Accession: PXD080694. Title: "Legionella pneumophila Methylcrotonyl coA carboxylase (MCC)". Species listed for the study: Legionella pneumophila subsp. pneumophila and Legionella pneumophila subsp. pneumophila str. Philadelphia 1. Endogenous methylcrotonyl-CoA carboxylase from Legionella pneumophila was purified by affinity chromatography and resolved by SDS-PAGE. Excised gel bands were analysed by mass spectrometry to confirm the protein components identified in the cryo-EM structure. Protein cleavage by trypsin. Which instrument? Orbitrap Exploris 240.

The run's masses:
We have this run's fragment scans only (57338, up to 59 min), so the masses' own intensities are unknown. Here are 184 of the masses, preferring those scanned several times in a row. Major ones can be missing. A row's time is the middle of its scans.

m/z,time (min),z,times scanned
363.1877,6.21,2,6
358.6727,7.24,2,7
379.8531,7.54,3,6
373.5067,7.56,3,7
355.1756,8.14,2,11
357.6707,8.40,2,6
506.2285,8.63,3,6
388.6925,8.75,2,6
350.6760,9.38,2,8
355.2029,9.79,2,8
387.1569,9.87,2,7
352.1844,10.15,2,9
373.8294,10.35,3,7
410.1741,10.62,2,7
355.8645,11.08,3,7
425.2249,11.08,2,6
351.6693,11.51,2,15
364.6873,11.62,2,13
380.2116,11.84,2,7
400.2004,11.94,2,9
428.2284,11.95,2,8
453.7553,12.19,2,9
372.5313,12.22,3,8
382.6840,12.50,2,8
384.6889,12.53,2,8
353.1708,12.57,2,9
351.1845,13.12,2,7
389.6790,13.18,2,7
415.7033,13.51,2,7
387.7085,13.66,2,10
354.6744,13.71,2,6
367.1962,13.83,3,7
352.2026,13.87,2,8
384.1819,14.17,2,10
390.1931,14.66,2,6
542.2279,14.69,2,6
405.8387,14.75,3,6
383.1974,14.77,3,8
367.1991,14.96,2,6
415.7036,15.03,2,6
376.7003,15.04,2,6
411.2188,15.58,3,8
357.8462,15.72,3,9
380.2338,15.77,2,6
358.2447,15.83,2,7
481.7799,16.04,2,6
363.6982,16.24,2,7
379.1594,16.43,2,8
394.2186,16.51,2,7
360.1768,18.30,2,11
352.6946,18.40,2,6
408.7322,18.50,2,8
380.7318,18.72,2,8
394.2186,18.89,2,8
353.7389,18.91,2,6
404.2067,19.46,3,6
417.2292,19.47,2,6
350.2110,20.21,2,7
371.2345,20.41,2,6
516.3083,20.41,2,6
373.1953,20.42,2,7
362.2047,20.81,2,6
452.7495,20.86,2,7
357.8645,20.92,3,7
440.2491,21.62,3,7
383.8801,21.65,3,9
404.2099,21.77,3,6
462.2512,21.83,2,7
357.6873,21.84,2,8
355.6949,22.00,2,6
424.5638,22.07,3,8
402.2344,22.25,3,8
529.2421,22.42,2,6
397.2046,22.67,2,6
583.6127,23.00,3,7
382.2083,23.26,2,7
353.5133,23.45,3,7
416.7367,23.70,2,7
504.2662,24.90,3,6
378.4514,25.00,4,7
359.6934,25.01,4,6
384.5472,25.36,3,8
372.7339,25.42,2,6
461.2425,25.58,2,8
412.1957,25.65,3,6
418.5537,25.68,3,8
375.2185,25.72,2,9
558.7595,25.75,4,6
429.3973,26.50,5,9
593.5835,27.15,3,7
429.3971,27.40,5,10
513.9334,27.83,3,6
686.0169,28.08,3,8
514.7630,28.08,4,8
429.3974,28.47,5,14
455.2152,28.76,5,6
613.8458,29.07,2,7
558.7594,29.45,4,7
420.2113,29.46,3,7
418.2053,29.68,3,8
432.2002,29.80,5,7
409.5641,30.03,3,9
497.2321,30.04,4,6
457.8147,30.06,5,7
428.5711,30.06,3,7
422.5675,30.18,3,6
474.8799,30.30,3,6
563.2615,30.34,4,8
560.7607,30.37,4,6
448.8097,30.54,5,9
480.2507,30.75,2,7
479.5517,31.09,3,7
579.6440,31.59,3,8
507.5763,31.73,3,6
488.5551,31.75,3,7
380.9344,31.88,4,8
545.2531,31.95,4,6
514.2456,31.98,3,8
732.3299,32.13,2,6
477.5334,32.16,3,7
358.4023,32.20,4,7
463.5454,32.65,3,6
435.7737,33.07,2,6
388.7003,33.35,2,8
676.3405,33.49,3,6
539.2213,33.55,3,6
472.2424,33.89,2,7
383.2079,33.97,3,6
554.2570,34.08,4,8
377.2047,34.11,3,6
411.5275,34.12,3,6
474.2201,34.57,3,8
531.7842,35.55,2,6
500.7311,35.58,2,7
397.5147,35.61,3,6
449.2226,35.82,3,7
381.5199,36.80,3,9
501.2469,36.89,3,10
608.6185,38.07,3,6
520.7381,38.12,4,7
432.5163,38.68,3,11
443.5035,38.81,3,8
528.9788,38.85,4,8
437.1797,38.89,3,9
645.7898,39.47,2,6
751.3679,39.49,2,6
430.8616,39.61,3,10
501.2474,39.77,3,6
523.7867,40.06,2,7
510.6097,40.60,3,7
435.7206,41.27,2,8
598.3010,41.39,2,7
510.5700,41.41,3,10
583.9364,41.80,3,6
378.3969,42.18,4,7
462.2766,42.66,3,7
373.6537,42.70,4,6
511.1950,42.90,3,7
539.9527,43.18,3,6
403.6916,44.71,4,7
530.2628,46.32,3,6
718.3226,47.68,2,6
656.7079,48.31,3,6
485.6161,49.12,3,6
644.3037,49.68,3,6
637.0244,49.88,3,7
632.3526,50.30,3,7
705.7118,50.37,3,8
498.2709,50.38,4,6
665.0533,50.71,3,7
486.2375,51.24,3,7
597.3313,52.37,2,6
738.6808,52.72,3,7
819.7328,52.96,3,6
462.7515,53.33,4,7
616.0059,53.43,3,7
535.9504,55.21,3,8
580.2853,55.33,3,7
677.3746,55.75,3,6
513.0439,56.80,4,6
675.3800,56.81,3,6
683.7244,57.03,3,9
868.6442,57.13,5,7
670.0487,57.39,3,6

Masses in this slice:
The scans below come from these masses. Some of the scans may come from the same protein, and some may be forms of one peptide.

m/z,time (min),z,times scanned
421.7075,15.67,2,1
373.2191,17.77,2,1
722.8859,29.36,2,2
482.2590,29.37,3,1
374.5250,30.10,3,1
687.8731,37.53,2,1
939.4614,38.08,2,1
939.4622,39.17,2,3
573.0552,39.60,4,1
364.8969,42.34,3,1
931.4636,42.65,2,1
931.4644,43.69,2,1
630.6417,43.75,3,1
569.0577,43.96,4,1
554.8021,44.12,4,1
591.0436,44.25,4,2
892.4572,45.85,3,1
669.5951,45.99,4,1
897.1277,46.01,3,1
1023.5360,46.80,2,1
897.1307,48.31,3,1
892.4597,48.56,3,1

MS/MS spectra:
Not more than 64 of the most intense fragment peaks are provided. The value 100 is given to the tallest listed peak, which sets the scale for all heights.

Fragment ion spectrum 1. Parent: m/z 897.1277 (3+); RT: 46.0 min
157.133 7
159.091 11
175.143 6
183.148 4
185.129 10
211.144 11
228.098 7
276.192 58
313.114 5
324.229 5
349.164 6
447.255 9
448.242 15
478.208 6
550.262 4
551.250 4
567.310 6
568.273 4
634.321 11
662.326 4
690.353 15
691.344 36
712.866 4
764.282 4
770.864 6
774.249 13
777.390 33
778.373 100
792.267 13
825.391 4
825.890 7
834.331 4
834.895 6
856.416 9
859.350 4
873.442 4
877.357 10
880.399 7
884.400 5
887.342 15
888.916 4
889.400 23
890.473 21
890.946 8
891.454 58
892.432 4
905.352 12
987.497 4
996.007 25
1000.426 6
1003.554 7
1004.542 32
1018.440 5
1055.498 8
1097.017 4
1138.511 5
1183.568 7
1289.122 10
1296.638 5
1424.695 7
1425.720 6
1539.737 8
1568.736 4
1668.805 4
Call: VAANETLPLLQNQIQAEGHAIEC[Propionamide]R - 40%; else none of these - 60%
From: a variant or close relative of Biotin carboxylase (lpg1829, Q5ZUG9), if the peptide is right
Interpreted peaks: 349.16 -> y2 | 478.21 -> y3 | 568.27 -> b6-H2O | 662.33 -> y5 | 825.39 -> y14-H2O 2+ | 825.89 -> y14-NH3 2+ | 856.42 -> y7 | 890.95 -> y15 2+ | 891.45 -> precursor-NH3 3+ | 987.50 -> y17-NH3 2+ | 996.01 -> y17 2+ | 1539.74 -> y13

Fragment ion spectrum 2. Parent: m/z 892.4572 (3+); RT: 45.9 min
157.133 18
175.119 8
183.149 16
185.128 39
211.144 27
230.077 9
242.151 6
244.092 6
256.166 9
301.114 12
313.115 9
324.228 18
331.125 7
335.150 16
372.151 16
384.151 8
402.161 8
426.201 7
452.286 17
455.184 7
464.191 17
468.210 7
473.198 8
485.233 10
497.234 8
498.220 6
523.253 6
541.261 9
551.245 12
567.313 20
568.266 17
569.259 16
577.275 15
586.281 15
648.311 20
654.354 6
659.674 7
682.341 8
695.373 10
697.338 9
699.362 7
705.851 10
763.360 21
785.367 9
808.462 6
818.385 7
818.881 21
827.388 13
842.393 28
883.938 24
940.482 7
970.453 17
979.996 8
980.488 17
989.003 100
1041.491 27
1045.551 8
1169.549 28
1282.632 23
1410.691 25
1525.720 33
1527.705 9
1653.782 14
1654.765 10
Call: VAANETLPLLQNQIQAEGHAIEC[Carbamidomethyl]R - 99%
From: a variant or close relative of Biotin carboxylase (lpg1829, Q5ZUG9)
Interpreted peaks: 157.13 -> internal AI-CO | 175.12 -> y1 | 183.15 -> internal LP-CO | 185.13 -> internal AI | 211.14 -> internal LP | 242.15 -> b3 | 244.09 -> internal NE | 324.23 -> internal LPL | 335.15 -> y2 | 452.29 -> internal PLLQ | 464.19 -> y3 | 468.21 -> b5-NH3 | 485.23 -> b5 | 568.27 -> b6-H2O | 569.26 -> b6-NH3 | 577.28 -> y4 | 586.28 -> b6 | 648.31 -> y5 | 682.34 -> b7-NH3 | 697.34 -> y12-H2O 2+ | 699.36 -> b7 | 763.36 -> y13 2+ | 785.37 -> y6 | 818.39 -> y14-H2O 2+ | 818.88 -> y14-NH3 2+ | 827.39 -> y14 2+ | 842.39 -> y7 | 883.94 -> y15 2+ | 940.48 -> y16 2+ | 980.00 -> y17-H2O 2+ | 980.49 -> y17-NH3 2+ | 989.00 -> y17 2+ | 1045.55 -> y18 2+ | 1525.72 -> y13 | 1653.78 -> y14

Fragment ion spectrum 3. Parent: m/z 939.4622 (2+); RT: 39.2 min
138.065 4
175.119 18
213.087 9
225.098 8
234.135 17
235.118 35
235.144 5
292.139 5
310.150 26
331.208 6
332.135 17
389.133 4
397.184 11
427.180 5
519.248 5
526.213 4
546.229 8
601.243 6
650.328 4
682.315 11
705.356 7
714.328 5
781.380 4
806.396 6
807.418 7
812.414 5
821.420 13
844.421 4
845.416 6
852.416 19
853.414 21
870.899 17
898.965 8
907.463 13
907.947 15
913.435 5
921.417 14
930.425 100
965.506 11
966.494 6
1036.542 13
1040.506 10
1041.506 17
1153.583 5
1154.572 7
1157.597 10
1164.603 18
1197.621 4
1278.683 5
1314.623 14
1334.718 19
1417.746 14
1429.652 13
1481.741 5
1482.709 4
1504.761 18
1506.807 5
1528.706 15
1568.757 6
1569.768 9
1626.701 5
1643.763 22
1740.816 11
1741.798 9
Call: TAHSM[Oxidation]GIQAIAVYSAADR - 99%
From: Biotin carboxylase (lpg1829, Q5ZUG9)
Interpreted peaks: 175.12 -> y1 | 292.14 -> b3-H2O | 310.15 -> b3 | 397.18 -> b4 | 519.25 -> y5 | 526.21 -> b5-H2O | 601.24 -> b6 | 650.33 -> b7-CH4SO | 682.32 -> y6 | 714.33 -> b7 | 781.38 -> y7 | 821.42 -> y16-CH4SO 2+ | 844.42 -> y16-H2O 2+ | 852.42 -> y8 | 853.41 -> y16 2+ | 907.46 -> precursor-CH4SO 2+ | 913.44 -> b9 | 965.51 -> y9 | 1036.54 -> y10 | 1164.60 -> y11 | 1334.72 -> y13 | 1417.75 -> y14-CH4SO | 1429.65 -> b14-NH3 | 1481.74 -> y14 | 1568.76 -> y15 | 1569.77 -> y15 isotope

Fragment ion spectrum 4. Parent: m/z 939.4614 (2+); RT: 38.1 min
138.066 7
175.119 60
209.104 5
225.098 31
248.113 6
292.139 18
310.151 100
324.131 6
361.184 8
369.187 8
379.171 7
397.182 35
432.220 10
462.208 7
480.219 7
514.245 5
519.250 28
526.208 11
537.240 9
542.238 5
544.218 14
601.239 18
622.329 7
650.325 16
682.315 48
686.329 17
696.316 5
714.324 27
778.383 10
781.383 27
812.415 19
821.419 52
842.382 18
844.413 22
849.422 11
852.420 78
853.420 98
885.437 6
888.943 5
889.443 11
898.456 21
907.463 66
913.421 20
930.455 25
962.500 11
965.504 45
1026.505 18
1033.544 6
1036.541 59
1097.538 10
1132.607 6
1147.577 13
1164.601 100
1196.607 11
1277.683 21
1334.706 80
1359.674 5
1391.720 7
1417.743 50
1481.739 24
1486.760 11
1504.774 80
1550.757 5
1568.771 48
The same precursor as scan 3. The peaks in common include that scan's y8, y9, y10, y11, y13, y14, y15 and y16 2+.
Call: TAHSM[Oxidation]GIQAIAVYSAADR - 99%
From: Biotin carboxylase (lpg1829, Q5ZUG9)
Interpreted peaks: 175.12 -> y1 | 209.10 -> internal AH | 225.10 -> internal HS | 292.14 -> b3-H2O | 310.15 -> b3 | 361.18 -> y3 | 369.19 -> a4 | 379.17 -> b4-H2O | 397.18 -> b4 | 432.22 -> y4 | 480.22 -> b5-CH4SO | 519.25 -> y5 | 526.21 -> b5-H2O | 537.24 -> b6-CH4SO | 544.22 -> b5 | 601.24 -> b6 | 650.33 -> b7-CH4SO | 682.32 -> y6 | 686.33 -> a7 | 696.32 -> b7-H2O | 714.32 -> b7 | 778.38 -> b8-CH4SO | 781.38 -> y7 | 821.42 -> y16-CH4SO 2+ | 842.38 -> b8 | 844.41 -> y16-H2O 2+ | 849.42 -> b9-CH4SO | 852.42 -> y8 | 853.42 -> y16 2+ | 888.94 -> y17 2+ | 889.44 -> y17 2+ isotope | 907.46 -> precursor-CH4SO 2+ | 913.42 -> b9 | 930.46 -> precursor-H2O 2+ | 962.50 -> b10-CH4SO | 965.50 -> y9 | 1026.51 -> b10 | 1033.54 -> b11-CH4SO | 1036.54 -> y10 | 1097.54 -> b11 | 1132.61 -> b12-CH4SO | 1147.58 -> y11-NH3 | 1164.60 -> y11 | 1196.61 -> b12 | 1277.68 -> y12 | 1334.71 -> y13 | 1359.67 -> b13 | 1417.74 -> y14-CH4SO | 1481.74 -> y14 | 1504.77 -> y15-CH4SO | 1550.76 -> y15-H2O | 1568.77 -> y15

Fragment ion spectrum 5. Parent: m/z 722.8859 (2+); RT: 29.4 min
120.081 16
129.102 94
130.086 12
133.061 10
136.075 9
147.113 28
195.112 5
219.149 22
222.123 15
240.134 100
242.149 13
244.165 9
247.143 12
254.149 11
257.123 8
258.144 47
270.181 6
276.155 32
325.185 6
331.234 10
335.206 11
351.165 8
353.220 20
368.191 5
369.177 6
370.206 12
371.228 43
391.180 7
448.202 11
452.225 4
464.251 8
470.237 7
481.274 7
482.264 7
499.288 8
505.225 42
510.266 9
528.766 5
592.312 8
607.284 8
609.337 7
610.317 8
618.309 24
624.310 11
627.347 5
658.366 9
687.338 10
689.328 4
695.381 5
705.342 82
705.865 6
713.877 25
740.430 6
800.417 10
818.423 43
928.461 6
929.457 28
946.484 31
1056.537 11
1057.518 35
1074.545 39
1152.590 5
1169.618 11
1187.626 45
Call: EKIQQISLGGDEK - 75%; else none of these - 25%
Interpreted peaks: 129.10 -> y1-H2O | 130.09 -> y1-NH3 | 147.11 -> y1 | 240.13 -> b2-H2O | 242.15 -> internal IQ | 257.12 -> internal QQ | 258.14 -> b2 | 276.16 -> y2 | 353.22 -> b3-H2O | 370.21 -> internal IQQ | 371.23 -> b3 | 391.18 -> y3 | 448.20 -> y4 | 481.27 -> b4-H2O | 482.26 -> b4-NH3 | 499.29 -> b4 | 505.23 -> y5 | 528.77 -> y10-H2O 2+ | 609.34 -> b5-H2O | 610.32 -> b5-NH3 | 618.31 -> y6 | 627.35 -> b5 | 658.37 -> y12 2+ | 705.34 -> y7 | 713.88 -> precursor-H2O 2+ | 740.43 -> b6 | 800.42 -> y8-H2O | 818.42 -> y8 | 929.46 -> y9-NH3 | 946.48 -> y9 | 1056.54 -> y10-H2O | 1057.52 -> y10-NH3 | 1074.55 -> y10 | 1152.59 -> b11-NH3 | 1169.62 -> b11 | 1187.63 -> y11

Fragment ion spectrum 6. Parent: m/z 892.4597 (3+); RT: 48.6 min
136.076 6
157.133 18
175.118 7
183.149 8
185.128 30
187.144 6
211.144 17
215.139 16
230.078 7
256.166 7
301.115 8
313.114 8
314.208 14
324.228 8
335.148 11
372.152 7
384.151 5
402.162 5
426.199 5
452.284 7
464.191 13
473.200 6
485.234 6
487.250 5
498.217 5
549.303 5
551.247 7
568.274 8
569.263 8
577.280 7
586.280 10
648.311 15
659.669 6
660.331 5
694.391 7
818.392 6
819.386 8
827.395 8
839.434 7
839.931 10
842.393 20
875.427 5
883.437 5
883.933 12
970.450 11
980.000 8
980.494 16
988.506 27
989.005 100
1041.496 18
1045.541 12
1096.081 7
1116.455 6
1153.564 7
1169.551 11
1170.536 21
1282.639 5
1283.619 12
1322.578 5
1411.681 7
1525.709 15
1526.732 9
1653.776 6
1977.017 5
The same precursor as scan 2, but 3 min later. Recurring here: scan 2's y5, y7, y13, y14, y14 2+, y15 2+, y17 2+ and y18 2+.
Call: VAANETLPLLQNQIQAEGHAIEC[Carbamidomethyl]R - 99%
From: a variant or close relative of Biotin carboxylase (lpg1829, Q5ZUG9)
Interpreted peaks: 157.13 -> internal AI-CO | 175.12 -> y1 | 183.15 -> internal LP-CO | 185.13 -> internal AI | 187.14 -> internal TL-CO | 211.14 -> internal LP | 215.14 -> internal TL | 324.23 -> internal LPL | 335.15 -> y2 | 452.28 -> internal PLLQ | 464.19 -> y3 | 485.23 -> b5 | 568.27 -> b6-H2O | 569.26 -> b6-NH3 | 577.28 -> y4 | 586.28 -> b6 | 648.31 -> y5 | 694.39 -> internal PLLQNQ | 818.39 -> y14-H2O 2+ | 827.40 -> y14 2+ | 842.39 -> y7 | 875.43 -> y15-NH3 2+ | 883.93 -> y15 2+ | 980.00 -> y17-H2O 2+ | 980.49 -> y17-NH3 2+ | 989.01 -> y17 2+ | 1045.54 -> y18 2+ | 1096.08 -> y19 2+ | 1170.54 -> y10 | 1283.62 -> y11 | 1411.68 -> y12 | 1525.71 -> y13 | 1653.78 -> y14 | 1977.02 -> y17

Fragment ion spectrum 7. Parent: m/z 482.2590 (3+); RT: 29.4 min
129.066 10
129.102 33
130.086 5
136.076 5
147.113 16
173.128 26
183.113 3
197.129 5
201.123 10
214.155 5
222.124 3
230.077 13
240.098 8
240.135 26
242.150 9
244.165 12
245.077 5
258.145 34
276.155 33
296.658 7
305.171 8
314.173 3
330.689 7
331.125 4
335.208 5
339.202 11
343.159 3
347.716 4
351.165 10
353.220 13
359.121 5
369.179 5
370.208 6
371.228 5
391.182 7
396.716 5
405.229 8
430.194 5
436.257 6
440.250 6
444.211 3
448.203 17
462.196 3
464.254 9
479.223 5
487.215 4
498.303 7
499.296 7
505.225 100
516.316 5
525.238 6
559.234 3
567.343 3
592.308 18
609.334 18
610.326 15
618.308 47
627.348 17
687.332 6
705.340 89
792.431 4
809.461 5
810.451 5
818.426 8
Call: EKIQQISLGGDEK - 75%; else none of these - 25%
Interpreted peaks: 129.10 -> y1-H2O | 130.09 -> y1-NH3 | 147.11 -> y1 | 173.13 -> internal IS-CO | 183.11 -> internal IS-H2O | 201.12 -> internal IS | 214.16 -> internal IQ-CO | 230.08 -> internal GGD | 240.14 -> b2-H2O | 242.15 -> internal IQ | 245.08 -> internal DE | 258.15 -> b2 | 276.16 -> y2 | 305.17 -> b5-H2O 2+ | 314.17 -> b5 2+ | 343.16 -> internal LGGD | 353.22 -> b3-H2O | 359.12 -> internal GGDE | 370.21 -> internal IQQ | 371.23 -> b3 | 391.18 -> y3 | 405.23 -> b7-H2O 2+ | 430.19 -> y4-H2O | 448.20 -> y4 | 487.22 -> y5-H2O | 498.30 -> internal KIQQ | 505.23 -> y5 | 609.33 -> b5-H2O | 618.31 -> y6 | 627.35 -> b5 | 687.33 -> y7-H2O | 705.34 -> y7 | 818.43 -> y8

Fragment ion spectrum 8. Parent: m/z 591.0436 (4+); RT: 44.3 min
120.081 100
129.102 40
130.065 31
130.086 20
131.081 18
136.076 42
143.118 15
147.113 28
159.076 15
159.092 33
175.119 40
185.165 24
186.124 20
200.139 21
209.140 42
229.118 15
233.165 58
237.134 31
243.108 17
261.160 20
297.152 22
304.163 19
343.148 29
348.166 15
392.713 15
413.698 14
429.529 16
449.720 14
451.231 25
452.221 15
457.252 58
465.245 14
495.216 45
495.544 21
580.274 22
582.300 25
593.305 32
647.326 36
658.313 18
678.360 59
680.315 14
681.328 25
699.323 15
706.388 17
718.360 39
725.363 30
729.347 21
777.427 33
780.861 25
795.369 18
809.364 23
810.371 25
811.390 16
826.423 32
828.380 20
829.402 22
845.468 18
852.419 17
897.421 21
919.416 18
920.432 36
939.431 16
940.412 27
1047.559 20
Call: HVEVQIM[Oxidation]ADNHGNVVHLFER via the M+1 peak - 60%; else none of these - 40%
From: a variant or close relative of Biotin carboxylase (lpg1829, Q5ZUG9), if the peptide is right
Interpreted peaks: 120.08 -> imm(F) | 175.12 -> y1 | 209.14 -> a2 | 237.13 -> b2 | 297.15 -> b5 2+ | 304.16 -> y2 | 348.17 -> b3-H2O | 451.23 -> y3 | 465.25 -> b4 | 593.31 -> b5 | 706.39 -> b6 | 729.35 -> b19 3+ | 780.86 -> b14 2+

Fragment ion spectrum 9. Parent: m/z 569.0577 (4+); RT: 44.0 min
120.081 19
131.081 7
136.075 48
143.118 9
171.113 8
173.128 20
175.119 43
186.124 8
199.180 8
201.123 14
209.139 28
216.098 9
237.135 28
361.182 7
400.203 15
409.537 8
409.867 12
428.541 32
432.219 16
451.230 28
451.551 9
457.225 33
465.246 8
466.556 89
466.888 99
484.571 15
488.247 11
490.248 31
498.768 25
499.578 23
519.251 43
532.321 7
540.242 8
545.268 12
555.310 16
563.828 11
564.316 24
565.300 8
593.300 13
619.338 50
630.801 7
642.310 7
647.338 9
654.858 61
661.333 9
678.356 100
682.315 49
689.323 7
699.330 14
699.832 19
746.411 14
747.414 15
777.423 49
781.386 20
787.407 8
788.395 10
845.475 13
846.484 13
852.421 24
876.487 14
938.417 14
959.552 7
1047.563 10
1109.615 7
Compared with scan 3, this peptide measures about 395.29 Da heavier. Shared peaks include that scan's y1, y5, y6, y7 and y8. Moved by the same mass: scan 3's b7 to 1109.62 (b10 here).
Call: [Carbamidomethyl]-IIKTAHSMGIQAIAVYSAADR - 50%; else IIK[Carbamidomethyl]TAHSMGIQAIAVYSAADR - 20%; else IIKTAH[Carbamidomethyl]SMGIQAIAVYSAADR - 10%; else none of these - 20%
Positional isomers that this scan does not fully resolve.
From: Biotin carboxylase (lpg1829, Q5ZUG9)
Interpreted peaks, assuming the first: 136.08 -> imm(Y) | 143.12 -> a1 | 171.11 -> b1 | 175.12 -> y1 | 361.18 -> y3 | 432.22 -> y4 | 498.77 -> b9 2+ | 519.25 -> y5 | 555.31 -> b10 2+ | 619.34 -> b11 2+ | 654.86 -> b12 2+ | 682.32 -> y6 | 781.39 -> y7 | 852.42 -> y8 | 1109.62 -> b10

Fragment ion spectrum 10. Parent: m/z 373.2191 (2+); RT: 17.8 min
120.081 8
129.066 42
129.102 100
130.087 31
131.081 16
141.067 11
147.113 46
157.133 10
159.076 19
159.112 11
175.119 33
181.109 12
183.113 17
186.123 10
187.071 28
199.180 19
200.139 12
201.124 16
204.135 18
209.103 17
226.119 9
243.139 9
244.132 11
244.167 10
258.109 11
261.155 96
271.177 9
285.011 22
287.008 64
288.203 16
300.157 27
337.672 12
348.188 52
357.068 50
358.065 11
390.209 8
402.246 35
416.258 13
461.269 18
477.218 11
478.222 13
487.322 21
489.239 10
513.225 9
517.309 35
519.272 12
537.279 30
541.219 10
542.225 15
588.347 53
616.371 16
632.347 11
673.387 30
Call: AGELINK via the M+1 peak - 98%
From: Cytochrome c (lpg2898, Q5ZRI3)
Interpreted peaks: 129.07 -> b2 | 129.10 -> y1-H2O | 130.09 -> y1-NH3 | 147.11 -> y1 | 244.13 -> y2-NH3 | 244.17 -> y4 2+ | 258.11 -> b3 | 261.16 -> y2 | 300.16 -> internal GEL | 487.32 -> y4 | 616.37 -> y5 | 673.39 -> y6

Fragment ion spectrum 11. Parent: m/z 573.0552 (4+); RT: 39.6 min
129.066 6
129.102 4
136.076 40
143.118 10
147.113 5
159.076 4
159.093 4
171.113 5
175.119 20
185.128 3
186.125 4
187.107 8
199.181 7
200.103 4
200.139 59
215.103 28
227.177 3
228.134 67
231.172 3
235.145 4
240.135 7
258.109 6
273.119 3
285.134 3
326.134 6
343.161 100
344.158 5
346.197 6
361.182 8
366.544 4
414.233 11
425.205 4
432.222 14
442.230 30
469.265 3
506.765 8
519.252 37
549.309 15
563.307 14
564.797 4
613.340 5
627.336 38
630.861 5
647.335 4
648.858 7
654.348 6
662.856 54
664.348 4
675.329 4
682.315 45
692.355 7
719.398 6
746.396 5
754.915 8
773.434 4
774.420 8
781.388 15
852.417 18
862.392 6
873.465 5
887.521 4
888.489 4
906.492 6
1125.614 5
Call: IIK[Carbamidomethyl]TAHSM[Oxidation]GIQAIAVYSAADR - 35%; else IIKTAH[Carbamidomethyl]SM[Oxidation]GIQAIAVYSAADR - 20%; else [Carbamidomethyl]-IIKTAHSM[Oxidation]GIQAIAVYSAADR - 15%; else none of these - 30%
Positional isomers that this scan does not fully resolve.
From: Biotin carboxylase (lpg1829, Q5ZUG9), if the peptide is right
Interpreted peaks, assuming the first: 136.08 -> imm(Y) | 143.12 -> internal GI-CO | 159.08 -> internal SA | 171.11 -> internal GI | 175.12 -> y1 | 185.13 -> internal AI | 199.18 -> a2 | 200.10 -> internal QA | 227.18 -> b2 | 258.11 -> internal AAD | 273.12 -> y2-NH3 | 344.16 -> y3-NH3 | 361.18 -> y3 | 432.22 -> y4 | 506.77 -> b9 2+ | 519.25 -> y5 | 563.31 -> b10 2+ | 627.34 -> b11 2+ | 654.35 -> b12-NH3 2+ | 662.86 -> b12 2+ | 682.32 -> y6 | 719.40 -> b13 2+ | 746.40 -> b14-NH3 2+ | 754.92 -> b14 2+ | 781.39 -> y7 | 852.42 -> y8 | 1125.61 -> b10

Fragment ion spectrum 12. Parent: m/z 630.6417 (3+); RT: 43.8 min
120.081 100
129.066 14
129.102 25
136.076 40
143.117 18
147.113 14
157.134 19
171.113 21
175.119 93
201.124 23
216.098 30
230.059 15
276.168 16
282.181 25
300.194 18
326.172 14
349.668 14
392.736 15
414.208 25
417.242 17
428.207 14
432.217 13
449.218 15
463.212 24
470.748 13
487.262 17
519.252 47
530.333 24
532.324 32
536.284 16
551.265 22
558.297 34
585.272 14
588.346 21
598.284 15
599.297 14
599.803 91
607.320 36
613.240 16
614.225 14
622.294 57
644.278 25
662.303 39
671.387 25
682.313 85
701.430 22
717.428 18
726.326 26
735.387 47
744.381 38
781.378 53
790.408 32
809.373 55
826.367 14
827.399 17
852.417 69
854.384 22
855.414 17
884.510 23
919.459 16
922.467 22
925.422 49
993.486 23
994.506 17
Call: TAHS[Formyl]MGIQAIAVYSAADR - 45%; else T[Formyl]AHSMGIQAIAVYSAADR - 35%; else [Formyl]-TAHSMGIQAIAVYSAADR - 5%; else none of these - 15%
Positional isomers that this scan does not fully resolve.
From: Biotin carboxylase (lpg1829, Q5ZUG9)
Interpreted peaks, assuming the first: 136.08 -> imm(Y) | 175.12 -> y1 | 414.21 -> y4-H2O | 432.22 -> y4 | 463.21 -> b9 2+ | 519.25 -> y5 | 613.24 -> b6 | 682.31 -> y6 | 726.33 -> b7 | 781.38 -> y7 | 852.42 -> y8 | 854.38 -> b8 | 925.42 -> b9

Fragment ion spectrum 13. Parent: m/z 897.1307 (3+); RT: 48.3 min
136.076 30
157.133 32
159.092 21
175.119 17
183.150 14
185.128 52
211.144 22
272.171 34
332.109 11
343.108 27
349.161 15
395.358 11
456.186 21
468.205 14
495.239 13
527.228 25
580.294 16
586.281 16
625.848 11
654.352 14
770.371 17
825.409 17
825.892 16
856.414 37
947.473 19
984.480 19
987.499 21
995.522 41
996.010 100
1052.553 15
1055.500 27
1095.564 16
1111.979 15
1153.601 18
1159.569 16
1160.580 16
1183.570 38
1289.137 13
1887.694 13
Call: VAANETLPLLQNQIQAEGHAIEC[Propionamide]R - 40%; else none of these - 60%
From: a variant or close relative of Biotin carboxylase (lpg1829, Q5ZUG9), if the peptide is right
Interpreted peaks: 175.12 -> y1 | 349.16 -> y2 | 468.21 -> b5-NH3 | 586.28 -> b6 | 770.37 -> y13 2+ | 825.89 -> y14-NH3 2+ | 856.41 -> y7 | 947.47 -> y16 2+ | 987.50 -> y17-NH3 2+ | 996.01 -> y17 2+ | 1052.55 -> y18 2+

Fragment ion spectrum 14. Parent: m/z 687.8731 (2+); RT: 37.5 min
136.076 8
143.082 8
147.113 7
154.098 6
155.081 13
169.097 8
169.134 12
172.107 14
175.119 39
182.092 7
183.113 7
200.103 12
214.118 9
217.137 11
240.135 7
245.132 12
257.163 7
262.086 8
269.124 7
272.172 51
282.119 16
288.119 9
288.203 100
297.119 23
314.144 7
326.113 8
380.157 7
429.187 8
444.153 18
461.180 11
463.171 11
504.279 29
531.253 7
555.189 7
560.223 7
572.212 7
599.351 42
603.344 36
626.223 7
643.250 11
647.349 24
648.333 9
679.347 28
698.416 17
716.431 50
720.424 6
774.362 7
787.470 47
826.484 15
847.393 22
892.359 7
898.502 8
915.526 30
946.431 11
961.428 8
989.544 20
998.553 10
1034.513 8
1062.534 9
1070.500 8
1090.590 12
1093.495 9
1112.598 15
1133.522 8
Call: VGGATYQVPVEVR - 95%
From: Small ribosomal subunit protein uS7 (rpsG, Q5ZYP7)
Interpreted peaks: 136.08 -> imm(Y) | 175.12 -> y1 | 214.12 -> b3 | 257.16 -> y2-NH3 | 531.25 -> b6-H2O | 599.35 -> y5 | 698.42 -> y6 | 826.48 -> y7 | 989.54 -> y8 | 1090.59 -> y9

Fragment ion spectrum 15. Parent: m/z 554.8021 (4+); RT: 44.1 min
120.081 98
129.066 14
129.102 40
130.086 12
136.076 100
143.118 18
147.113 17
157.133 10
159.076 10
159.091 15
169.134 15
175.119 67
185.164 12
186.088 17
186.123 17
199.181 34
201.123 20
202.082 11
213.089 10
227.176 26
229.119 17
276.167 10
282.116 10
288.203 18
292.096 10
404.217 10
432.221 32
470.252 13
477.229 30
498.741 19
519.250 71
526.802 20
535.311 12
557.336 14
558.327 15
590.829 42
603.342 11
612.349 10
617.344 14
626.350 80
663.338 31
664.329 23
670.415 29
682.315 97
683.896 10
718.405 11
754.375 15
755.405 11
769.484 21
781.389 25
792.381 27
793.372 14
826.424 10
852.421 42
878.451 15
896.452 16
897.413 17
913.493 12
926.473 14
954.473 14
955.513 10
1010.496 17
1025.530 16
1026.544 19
Relative to scan 3, this peptide measures about 338.27 Da heavier. Recurring here: scan 3's y1, y5, y6, y7 and y8.
Call: IIKTAHSMGIQAIAVYSAADR - 99%
From: Biotin carboxylase (lpg1829, Q5ZUG9)
Interpreted peaks: 136.08 -> imm(Y) | 159.08 -> internal SA | 169.13 -> b3-H2O 2+ | 175.12 -> y1 | 199.18 -> a2 | 227.18 -> b2 | 432.22 -> y4 | 470.25 -> b9 2+ | 519.25 -> y5 | 526.80 -> b10 2+ | 590.83 -> b11 2+ | 617.34 -> b12-H2O 2+ | 626.35 -> b12 2+ | 682.32 -> y6 | 718.41 -> b14 2+ | 781.39 -> y7 | 852.42 -> y8 | 955.51 -> b19-NH3 2+

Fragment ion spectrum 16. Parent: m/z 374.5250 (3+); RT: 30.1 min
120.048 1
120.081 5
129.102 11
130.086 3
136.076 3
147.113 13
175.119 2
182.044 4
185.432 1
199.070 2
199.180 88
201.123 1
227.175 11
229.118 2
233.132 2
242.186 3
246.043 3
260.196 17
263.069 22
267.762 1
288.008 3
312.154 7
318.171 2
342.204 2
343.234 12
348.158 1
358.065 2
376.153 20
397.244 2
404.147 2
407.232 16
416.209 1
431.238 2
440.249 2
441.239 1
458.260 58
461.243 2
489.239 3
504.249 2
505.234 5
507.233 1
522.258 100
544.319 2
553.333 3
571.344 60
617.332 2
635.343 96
Call: no peptide assigned

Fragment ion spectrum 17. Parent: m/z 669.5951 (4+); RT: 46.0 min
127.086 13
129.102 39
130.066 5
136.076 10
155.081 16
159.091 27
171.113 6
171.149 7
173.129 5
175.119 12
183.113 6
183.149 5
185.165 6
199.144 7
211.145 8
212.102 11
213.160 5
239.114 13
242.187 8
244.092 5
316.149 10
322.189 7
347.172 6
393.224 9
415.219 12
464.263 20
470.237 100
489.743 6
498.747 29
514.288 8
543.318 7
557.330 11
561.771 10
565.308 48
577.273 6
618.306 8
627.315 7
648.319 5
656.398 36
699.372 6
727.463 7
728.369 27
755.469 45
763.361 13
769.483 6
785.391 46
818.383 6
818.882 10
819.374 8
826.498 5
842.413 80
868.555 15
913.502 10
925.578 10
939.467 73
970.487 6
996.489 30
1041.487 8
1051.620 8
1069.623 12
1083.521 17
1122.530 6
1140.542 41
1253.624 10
Same neutral mass as scan 2, in a different charge state and at about the same time. Recurring here: scan 2's b7, y1, y4, y5 and y13 2+.
Call: VAANETLPLLQNQIQAEGHAIEC[Carbamidomethyl]R - 90%
From: a variant or close relative of Biotin carboxylase (lpg1829, Q5ZUG9)
Interpreted peaks: 171.11 -> b2 | 175.12 -> y1 | 316.15 -> y5-NH3 2+ | 577.27 -> y4 | 627.32 -> y16 3+ | 648.32 -> y5 | 699.37 -> b7 | 763.36 -> y13 2+ | 818.38 -> y14-H2O 2+ | 818.88 -> y14-NH3 2+

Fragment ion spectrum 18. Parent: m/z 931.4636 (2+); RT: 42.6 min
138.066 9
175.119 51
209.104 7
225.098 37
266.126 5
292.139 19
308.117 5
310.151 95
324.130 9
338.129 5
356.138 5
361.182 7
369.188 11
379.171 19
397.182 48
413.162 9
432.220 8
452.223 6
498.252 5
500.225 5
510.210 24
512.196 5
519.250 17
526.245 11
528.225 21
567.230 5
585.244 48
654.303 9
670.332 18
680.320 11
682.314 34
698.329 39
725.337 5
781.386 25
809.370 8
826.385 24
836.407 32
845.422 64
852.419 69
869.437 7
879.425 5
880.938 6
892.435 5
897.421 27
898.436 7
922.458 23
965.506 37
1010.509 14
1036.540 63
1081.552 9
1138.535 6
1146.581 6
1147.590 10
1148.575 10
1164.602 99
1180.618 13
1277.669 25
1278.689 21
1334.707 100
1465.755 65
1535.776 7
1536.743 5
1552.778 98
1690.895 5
Relative to scan 4, the neutral mass is about 16.00 Da lighter. Recurring here: that scan's y6, y7, y8, y9, y10, y11, y12 and y13. Moved by the same mass: that scan's b5 to 528.23, b6 to 585.24, b7 to 698.33, b8 to 826.39, b9 to 897.42.
Call: TAHSMGIQAIAVYSAADR - 99%
From: Biotin carboxylase (lpg1829, Q5ZUG9)
Interpreted peaks: 175.12 -> y1 | 209.10 -> internal AH | 225.10 -> internal HS | 292.14 -> b3-H2O | 310.15 -> b3 | 338.13 -> internal HSM-H2O | 356.14 -> internal HSM | 361.18 -> y3 | 369.19 -> a4 | 379.17 -> b4-H2O | 397.18 -> b4 | 413.16 -> internal HSMG | 432.22 -> y4 | 500.23 -> a5 | 510.21 -> b5-H2O | 519.25 -> y5 | 528.23 -> b5 | 567.23 -> b6-H2O | 585.24 -> b6 | 670.33 -> a7 | 680.32 -> b7-H2O | 682.31 -> y6 | 698.33 -> b7 | 781.39 -> y7 | 809.37 -> b8-NH3 | 826.39 -> b8 | 836.41 -> y16-H2O 2+ | 845.42 -> y16 2+ | 852.42 -> y8 | 880.94 -> y17 2+ | 897.42 -> b9 | 922.46 -> precursor-H2O 2+ | 965.51 -> y9 | 1010.51 -> b10 | 1036.54 -> y10 | 1081.55 -> b11 | 1146.58 -> y11-H2O | 1164.60 -> y11 | 1180.62 -> b12 | 1277.67 -> y12 | 1334.71 -> y13 | 1465.76 -> y14 | 1552.78 -> y15

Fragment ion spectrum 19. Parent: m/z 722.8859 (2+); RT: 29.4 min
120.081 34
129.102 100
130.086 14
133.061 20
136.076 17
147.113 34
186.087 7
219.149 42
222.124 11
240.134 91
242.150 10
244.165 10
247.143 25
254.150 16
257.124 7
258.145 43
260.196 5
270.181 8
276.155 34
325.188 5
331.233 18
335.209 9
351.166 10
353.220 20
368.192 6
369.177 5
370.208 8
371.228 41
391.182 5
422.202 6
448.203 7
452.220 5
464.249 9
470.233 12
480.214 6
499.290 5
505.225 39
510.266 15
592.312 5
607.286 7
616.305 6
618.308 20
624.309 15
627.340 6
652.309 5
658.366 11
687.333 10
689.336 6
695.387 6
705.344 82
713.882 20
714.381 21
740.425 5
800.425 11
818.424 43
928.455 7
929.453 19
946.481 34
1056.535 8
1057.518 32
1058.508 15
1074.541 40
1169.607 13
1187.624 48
Call: EKIQQISLGGDEK - 75%; else none of these - 25%
Interpreted peaks: 129.10 -> y1-H2O | 130.09 -> y1-NH3 | 147.11 -> y1 | 240.13 -> b2-H2O | 242.15 -> internal IQ | 257.12 -> internal QQ | 258.15 -> b2 | 276.16 -> y2 | 353.22 -> b3-H2O | 370.21 -> internal IQQ | 371.23 -> b3 | 391.18 -> y3 | 448.20 -> y4 | 499.29 -> b4 | 505.23 -> y5 | 618.31 -> y6 | 627.34 -> b5 | 658.37 -> y12 2+ | 687.33 -> y7-H2O | 705.34 -> y7 | 713.88 -> precursor-H2O 2+ | 714.38 -> precursor-H2O 2+ isotope | 740.43 -> b6 | 818.42 -> y8 | 929.45 -> y9-NH3 | 946.48 -> y9 | 1056.54 -> y10-H2O | 1057.52 -> y10-NH3 | 1074.54 -> y10 | 1169.61 -> b11 | 1187.62 -> y11

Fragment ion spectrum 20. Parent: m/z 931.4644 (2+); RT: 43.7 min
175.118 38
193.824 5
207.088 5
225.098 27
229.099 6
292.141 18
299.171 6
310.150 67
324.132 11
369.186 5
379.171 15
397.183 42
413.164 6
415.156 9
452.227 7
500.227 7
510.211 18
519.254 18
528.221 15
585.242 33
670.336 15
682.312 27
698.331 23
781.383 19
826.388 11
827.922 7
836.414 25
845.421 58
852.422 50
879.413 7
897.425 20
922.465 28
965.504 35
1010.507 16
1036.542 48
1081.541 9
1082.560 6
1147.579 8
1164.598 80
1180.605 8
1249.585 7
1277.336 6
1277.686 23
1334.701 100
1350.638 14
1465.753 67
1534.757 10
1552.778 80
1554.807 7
The same precursor as scan 18. Recurring here: that scan's y9, y10, y11, y12, y13, y14, y15 and y16 2+.
Call: TAHSMGIQAIAVYSAADR - 99%
From: Biotin carboxylase (lpg1829, Q5ZUG9)
Interpreted peaks: 175.12 -> y1 | 207.09 -> internal HS-H2O | 225.10 -> internal HS | 292.14 -> b3-H2O | 299.17 -> internal GIQ | 310.15 -> b3 | 369.19 -> a4 | 379.17 -> b4-H2O | 397.18 -> b4 | 500.23 -> a5 | 510.21 -> b5-H2O | 519.25 -> y5 | 528.22 -> b5 | 585.24 -> b6 | 670.34 -> a7 | 682.31 -> y6 | 698.33 -> b7 | 781.38 -> y7 | 826.39 -> b8 | 836.41 -> y16-H2O 2+ | 845.42 -> y16 2+ | 852.42 -> y8 | 879.41 -> b9-H2O | 897.43 -> b9 | 922.47 -> precursor-H2O 2+ | 965.50 -> y9 | 1010.51 -> b10 | 1036.54 -> y10 | 1081.54 -> b11 | 1147.58 -> y11-NH3 | 1164.60 -> y11 | 1180.61 -> b12 | 1277.69 -> y12 | 1334.70 -> y13 | 1465.75 -> y14 | 1534.76 -> y15-H2O | 1552.78 -> y15

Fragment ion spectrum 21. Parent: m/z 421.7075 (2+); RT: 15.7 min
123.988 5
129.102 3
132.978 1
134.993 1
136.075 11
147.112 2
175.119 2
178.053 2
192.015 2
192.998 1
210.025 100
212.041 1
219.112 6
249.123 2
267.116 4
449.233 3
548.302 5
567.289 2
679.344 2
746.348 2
Call: YMVSQSK - 90%
From: Cytochrome c (lpg2898, Q5ZRI3)
Interpreted peaks: 129.10 -> y1-H2O | 136.08 -> imm(Y) | 147.11 -> y1 | 267.12 -> a2 | 449.23 -> y4 | 548.30 -> y5 | 679.34 -> y6

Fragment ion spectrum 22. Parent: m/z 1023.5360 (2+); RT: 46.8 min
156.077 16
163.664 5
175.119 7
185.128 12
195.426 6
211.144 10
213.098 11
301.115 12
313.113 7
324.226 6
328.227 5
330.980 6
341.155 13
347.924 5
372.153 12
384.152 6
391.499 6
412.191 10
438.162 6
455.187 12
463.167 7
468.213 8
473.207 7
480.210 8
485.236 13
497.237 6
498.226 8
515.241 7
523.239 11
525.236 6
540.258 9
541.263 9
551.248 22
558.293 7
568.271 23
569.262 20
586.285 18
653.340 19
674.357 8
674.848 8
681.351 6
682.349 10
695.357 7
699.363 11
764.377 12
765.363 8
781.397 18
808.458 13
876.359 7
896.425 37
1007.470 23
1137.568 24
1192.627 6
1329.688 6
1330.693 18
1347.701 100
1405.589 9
Compared with scan 2, the neutral mass is about 629.29 Da lighter. The peaks in common include scan 2's b5, b6 and b7. Shifted by that mass, divided by the ion's charge: scan 2's y6 to 156.08 (y1 here), y7 to 213.10 (y2 here), y13 to 896.43 (y8 here), y17 2+ to 674.36 (y12 2+ here).
Call: VAANETLPLLQNQIQAEGH - 90%
From: a variant or close relative of Biotin carboxylase (lpg1829, Q5ZUG9)
Interpreted peaks: 156.08 -> y1 | 211.14 -> internal LP | 213.10 -> y2 | 324.23 -> internal LPL | 468.21 -> b5-NH3 | 485.24 -> b5 | 558.29 -> a6 | 568.27 -> b6-H2O | 569.26 -> b6-NH3 | 586.29 -> b6 | 674.36 -> y12 2+ | 681.35 -> b7-H2O | 682.35 -> b7-NH3 | 699.36 -> b7 | 764.38 -> y7-H2O | 896.43 -> y8 | 1137.57 -> y10 | 1329.69 -> y12-H2O | 1347.70 -> y12

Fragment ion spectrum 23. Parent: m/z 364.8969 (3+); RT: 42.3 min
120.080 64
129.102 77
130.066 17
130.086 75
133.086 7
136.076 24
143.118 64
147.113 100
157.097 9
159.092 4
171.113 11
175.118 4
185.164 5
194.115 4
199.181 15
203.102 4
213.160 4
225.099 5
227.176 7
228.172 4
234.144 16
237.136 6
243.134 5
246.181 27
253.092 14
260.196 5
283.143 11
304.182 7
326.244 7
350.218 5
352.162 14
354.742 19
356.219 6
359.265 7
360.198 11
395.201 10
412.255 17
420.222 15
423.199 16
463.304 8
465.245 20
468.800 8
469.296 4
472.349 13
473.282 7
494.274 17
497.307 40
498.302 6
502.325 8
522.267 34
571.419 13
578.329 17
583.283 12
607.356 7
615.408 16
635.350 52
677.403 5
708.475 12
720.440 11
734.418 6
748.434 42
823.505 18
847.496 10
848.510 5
Call: VGLDHVILVK - 99%
From: 2-methylcitrate dehydratase (prpD, Q5ZVB1)
Interpreted peaks: 129.10 -> a2 | 130.09 -> y1-NH3 | 143.12 -> internal GL-CO | 147.11 -> y1 | 157.10 -> b2 | 171.11 -> internal GL | 185.16 -> internal VI-CO | 199.18 -> internal IL-CO | 213.16 -> internal VI | 225.10 -> internal DH-CO | 227.18 -> internal IL | 228.17 -> y2-H2O | 237.14 -> internal HV | 246.18 -> y2 | 253.09 -> internal DH | 326.24 -> internal VIL | 350.22 -> internal HVI | 352.16 -> internal DHV | 354.74 -> y6 2+ | 359.27 -> y3 | 412.26 -> y7 2+ | 423.20 -> internal GLDH | 463.30 -> internal HVIL | 465.25 -> internal LDHV | 468.80 -> y8 2+ | 472.35 -> y4 | 494.27 -> a5 | 497.31 -> y9 2+ | 522.27 -> b5 | 571.42 -> y5 | 708.48 -> y6 | 734.42 -> b7 | 823.51 -> y7 | 847.50 -> b8

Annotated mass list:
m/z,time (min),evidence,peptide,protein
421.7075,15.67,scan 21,YMVSQSK,Cytochrome c (Q5ZRI3)
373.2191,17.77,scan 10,AGELINK via the M+1 peak,Cytochrome c (Q5ZRI3)
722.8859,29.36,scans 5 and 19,EKIQQISLGGDEK (uncertain),-
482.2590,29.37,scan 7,EKIQQISLGGDEK (uncertain),-
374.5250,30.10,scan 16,not assigned,-
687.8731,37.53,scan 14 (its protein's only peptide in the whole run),VGGATYQVPVEVR,rpsG (rests on one peptide)
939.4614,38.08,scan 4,TAHSM[Oxidation]GIQAIAVYSAADR,Biotin carboxylase (Q5ZUG9)
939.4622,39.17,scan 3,TAHSM[Oxidation]GIQAIAVYSAADR,Biotin carboxylase (Q5ZUG9)
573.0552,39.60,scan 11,IIK[Carbamidomethyl]TAHSM[Oxidation]GIQAIAVYSAADR (only a guess),"Biotin carboxylase (Q5ZUG9), if the peptide is right"
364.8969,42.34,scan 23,VGLDHVILVK,prpD
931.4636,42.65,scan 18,TAHSMGIQAIAVYSAADR,Biotin carboxylase (Q5ZUG9)
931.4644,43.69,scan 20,TAHSMGIQAIAVYSAADR,Biotin carboxylase (Q5ZUG9)
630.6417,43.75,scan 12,TAHS[Formyl]MGIQAIAVYSAADR (site uncertain),Biotin carboxylase (Q5ZUG9)
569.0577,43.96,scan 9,[Carbamidomethyl]-IIKTAHSMGIQAIAVYSAADR (site uncertain),Biotin carboxylase (Q5ZUG9)
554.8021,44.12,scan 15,IIKTAHSMGIQAIAVYSAADR,Biotin carboxylase (Q5ZUG9)
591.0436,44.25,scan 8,HVEVQIM[Oxidation]ADNHGNVVHLFER via the M+1 peak (uncertain),"a variant or close relative of Biotin carboxylase (Q5ZUG9), if the peptide is right"
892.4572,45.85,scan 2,VAANETLPLLQNQIQAEGHAIEC[Carbamidomethyl]R,a variant or close relative of Biotin carboxylase (Q5ZUG9)
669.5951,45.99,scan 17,VAANETLPLLQNQIQAEGHAIEC[Carbamidomethyl]R,a variant or close relative of Biotin carboxylase (Q5ZUG9)
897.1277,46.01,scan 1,VAANETLPLLQNQIQAEGHAIEC[Propionamide]R (only a guess),"a variant or close relative of Biotin carboxylase (Q5ZUG9), if the peptide is right"
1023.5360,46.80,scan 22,VAANETLPLLQNQIQAEGH,a variant or close relative of Biotin carboxylase (Q5ZUG9)
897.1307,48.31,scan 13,VAANETLPLLQNQIQAEGHAIEC[Propionamide]R (only a guess),"a variant or close relative of Biotin carboxylase (Q5ZUG9), if the peptide is right"
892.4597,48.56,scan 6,VAANETLPLLQNQIQAEGHAIEC[Carbamidomethyl]R,a variant or close relative of Biotin carboxylase (Q5ZUG9)

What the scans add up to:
- Scans 2, 3, 4, 6, 9, 12, 15, 17, 18, 20 and 22: 4 peptides of Biotin carboxylase (lpg1829, Q5ZUG9) or of its close relatives. Scans 1, 8, 11 and 13 may belong here too.
- Scans 10 and 21: 2 peptides of Cytochrome c (lpg2898, Q5ZRI3). These scans cover residues 297-303 and 523-529 of its 537 residues.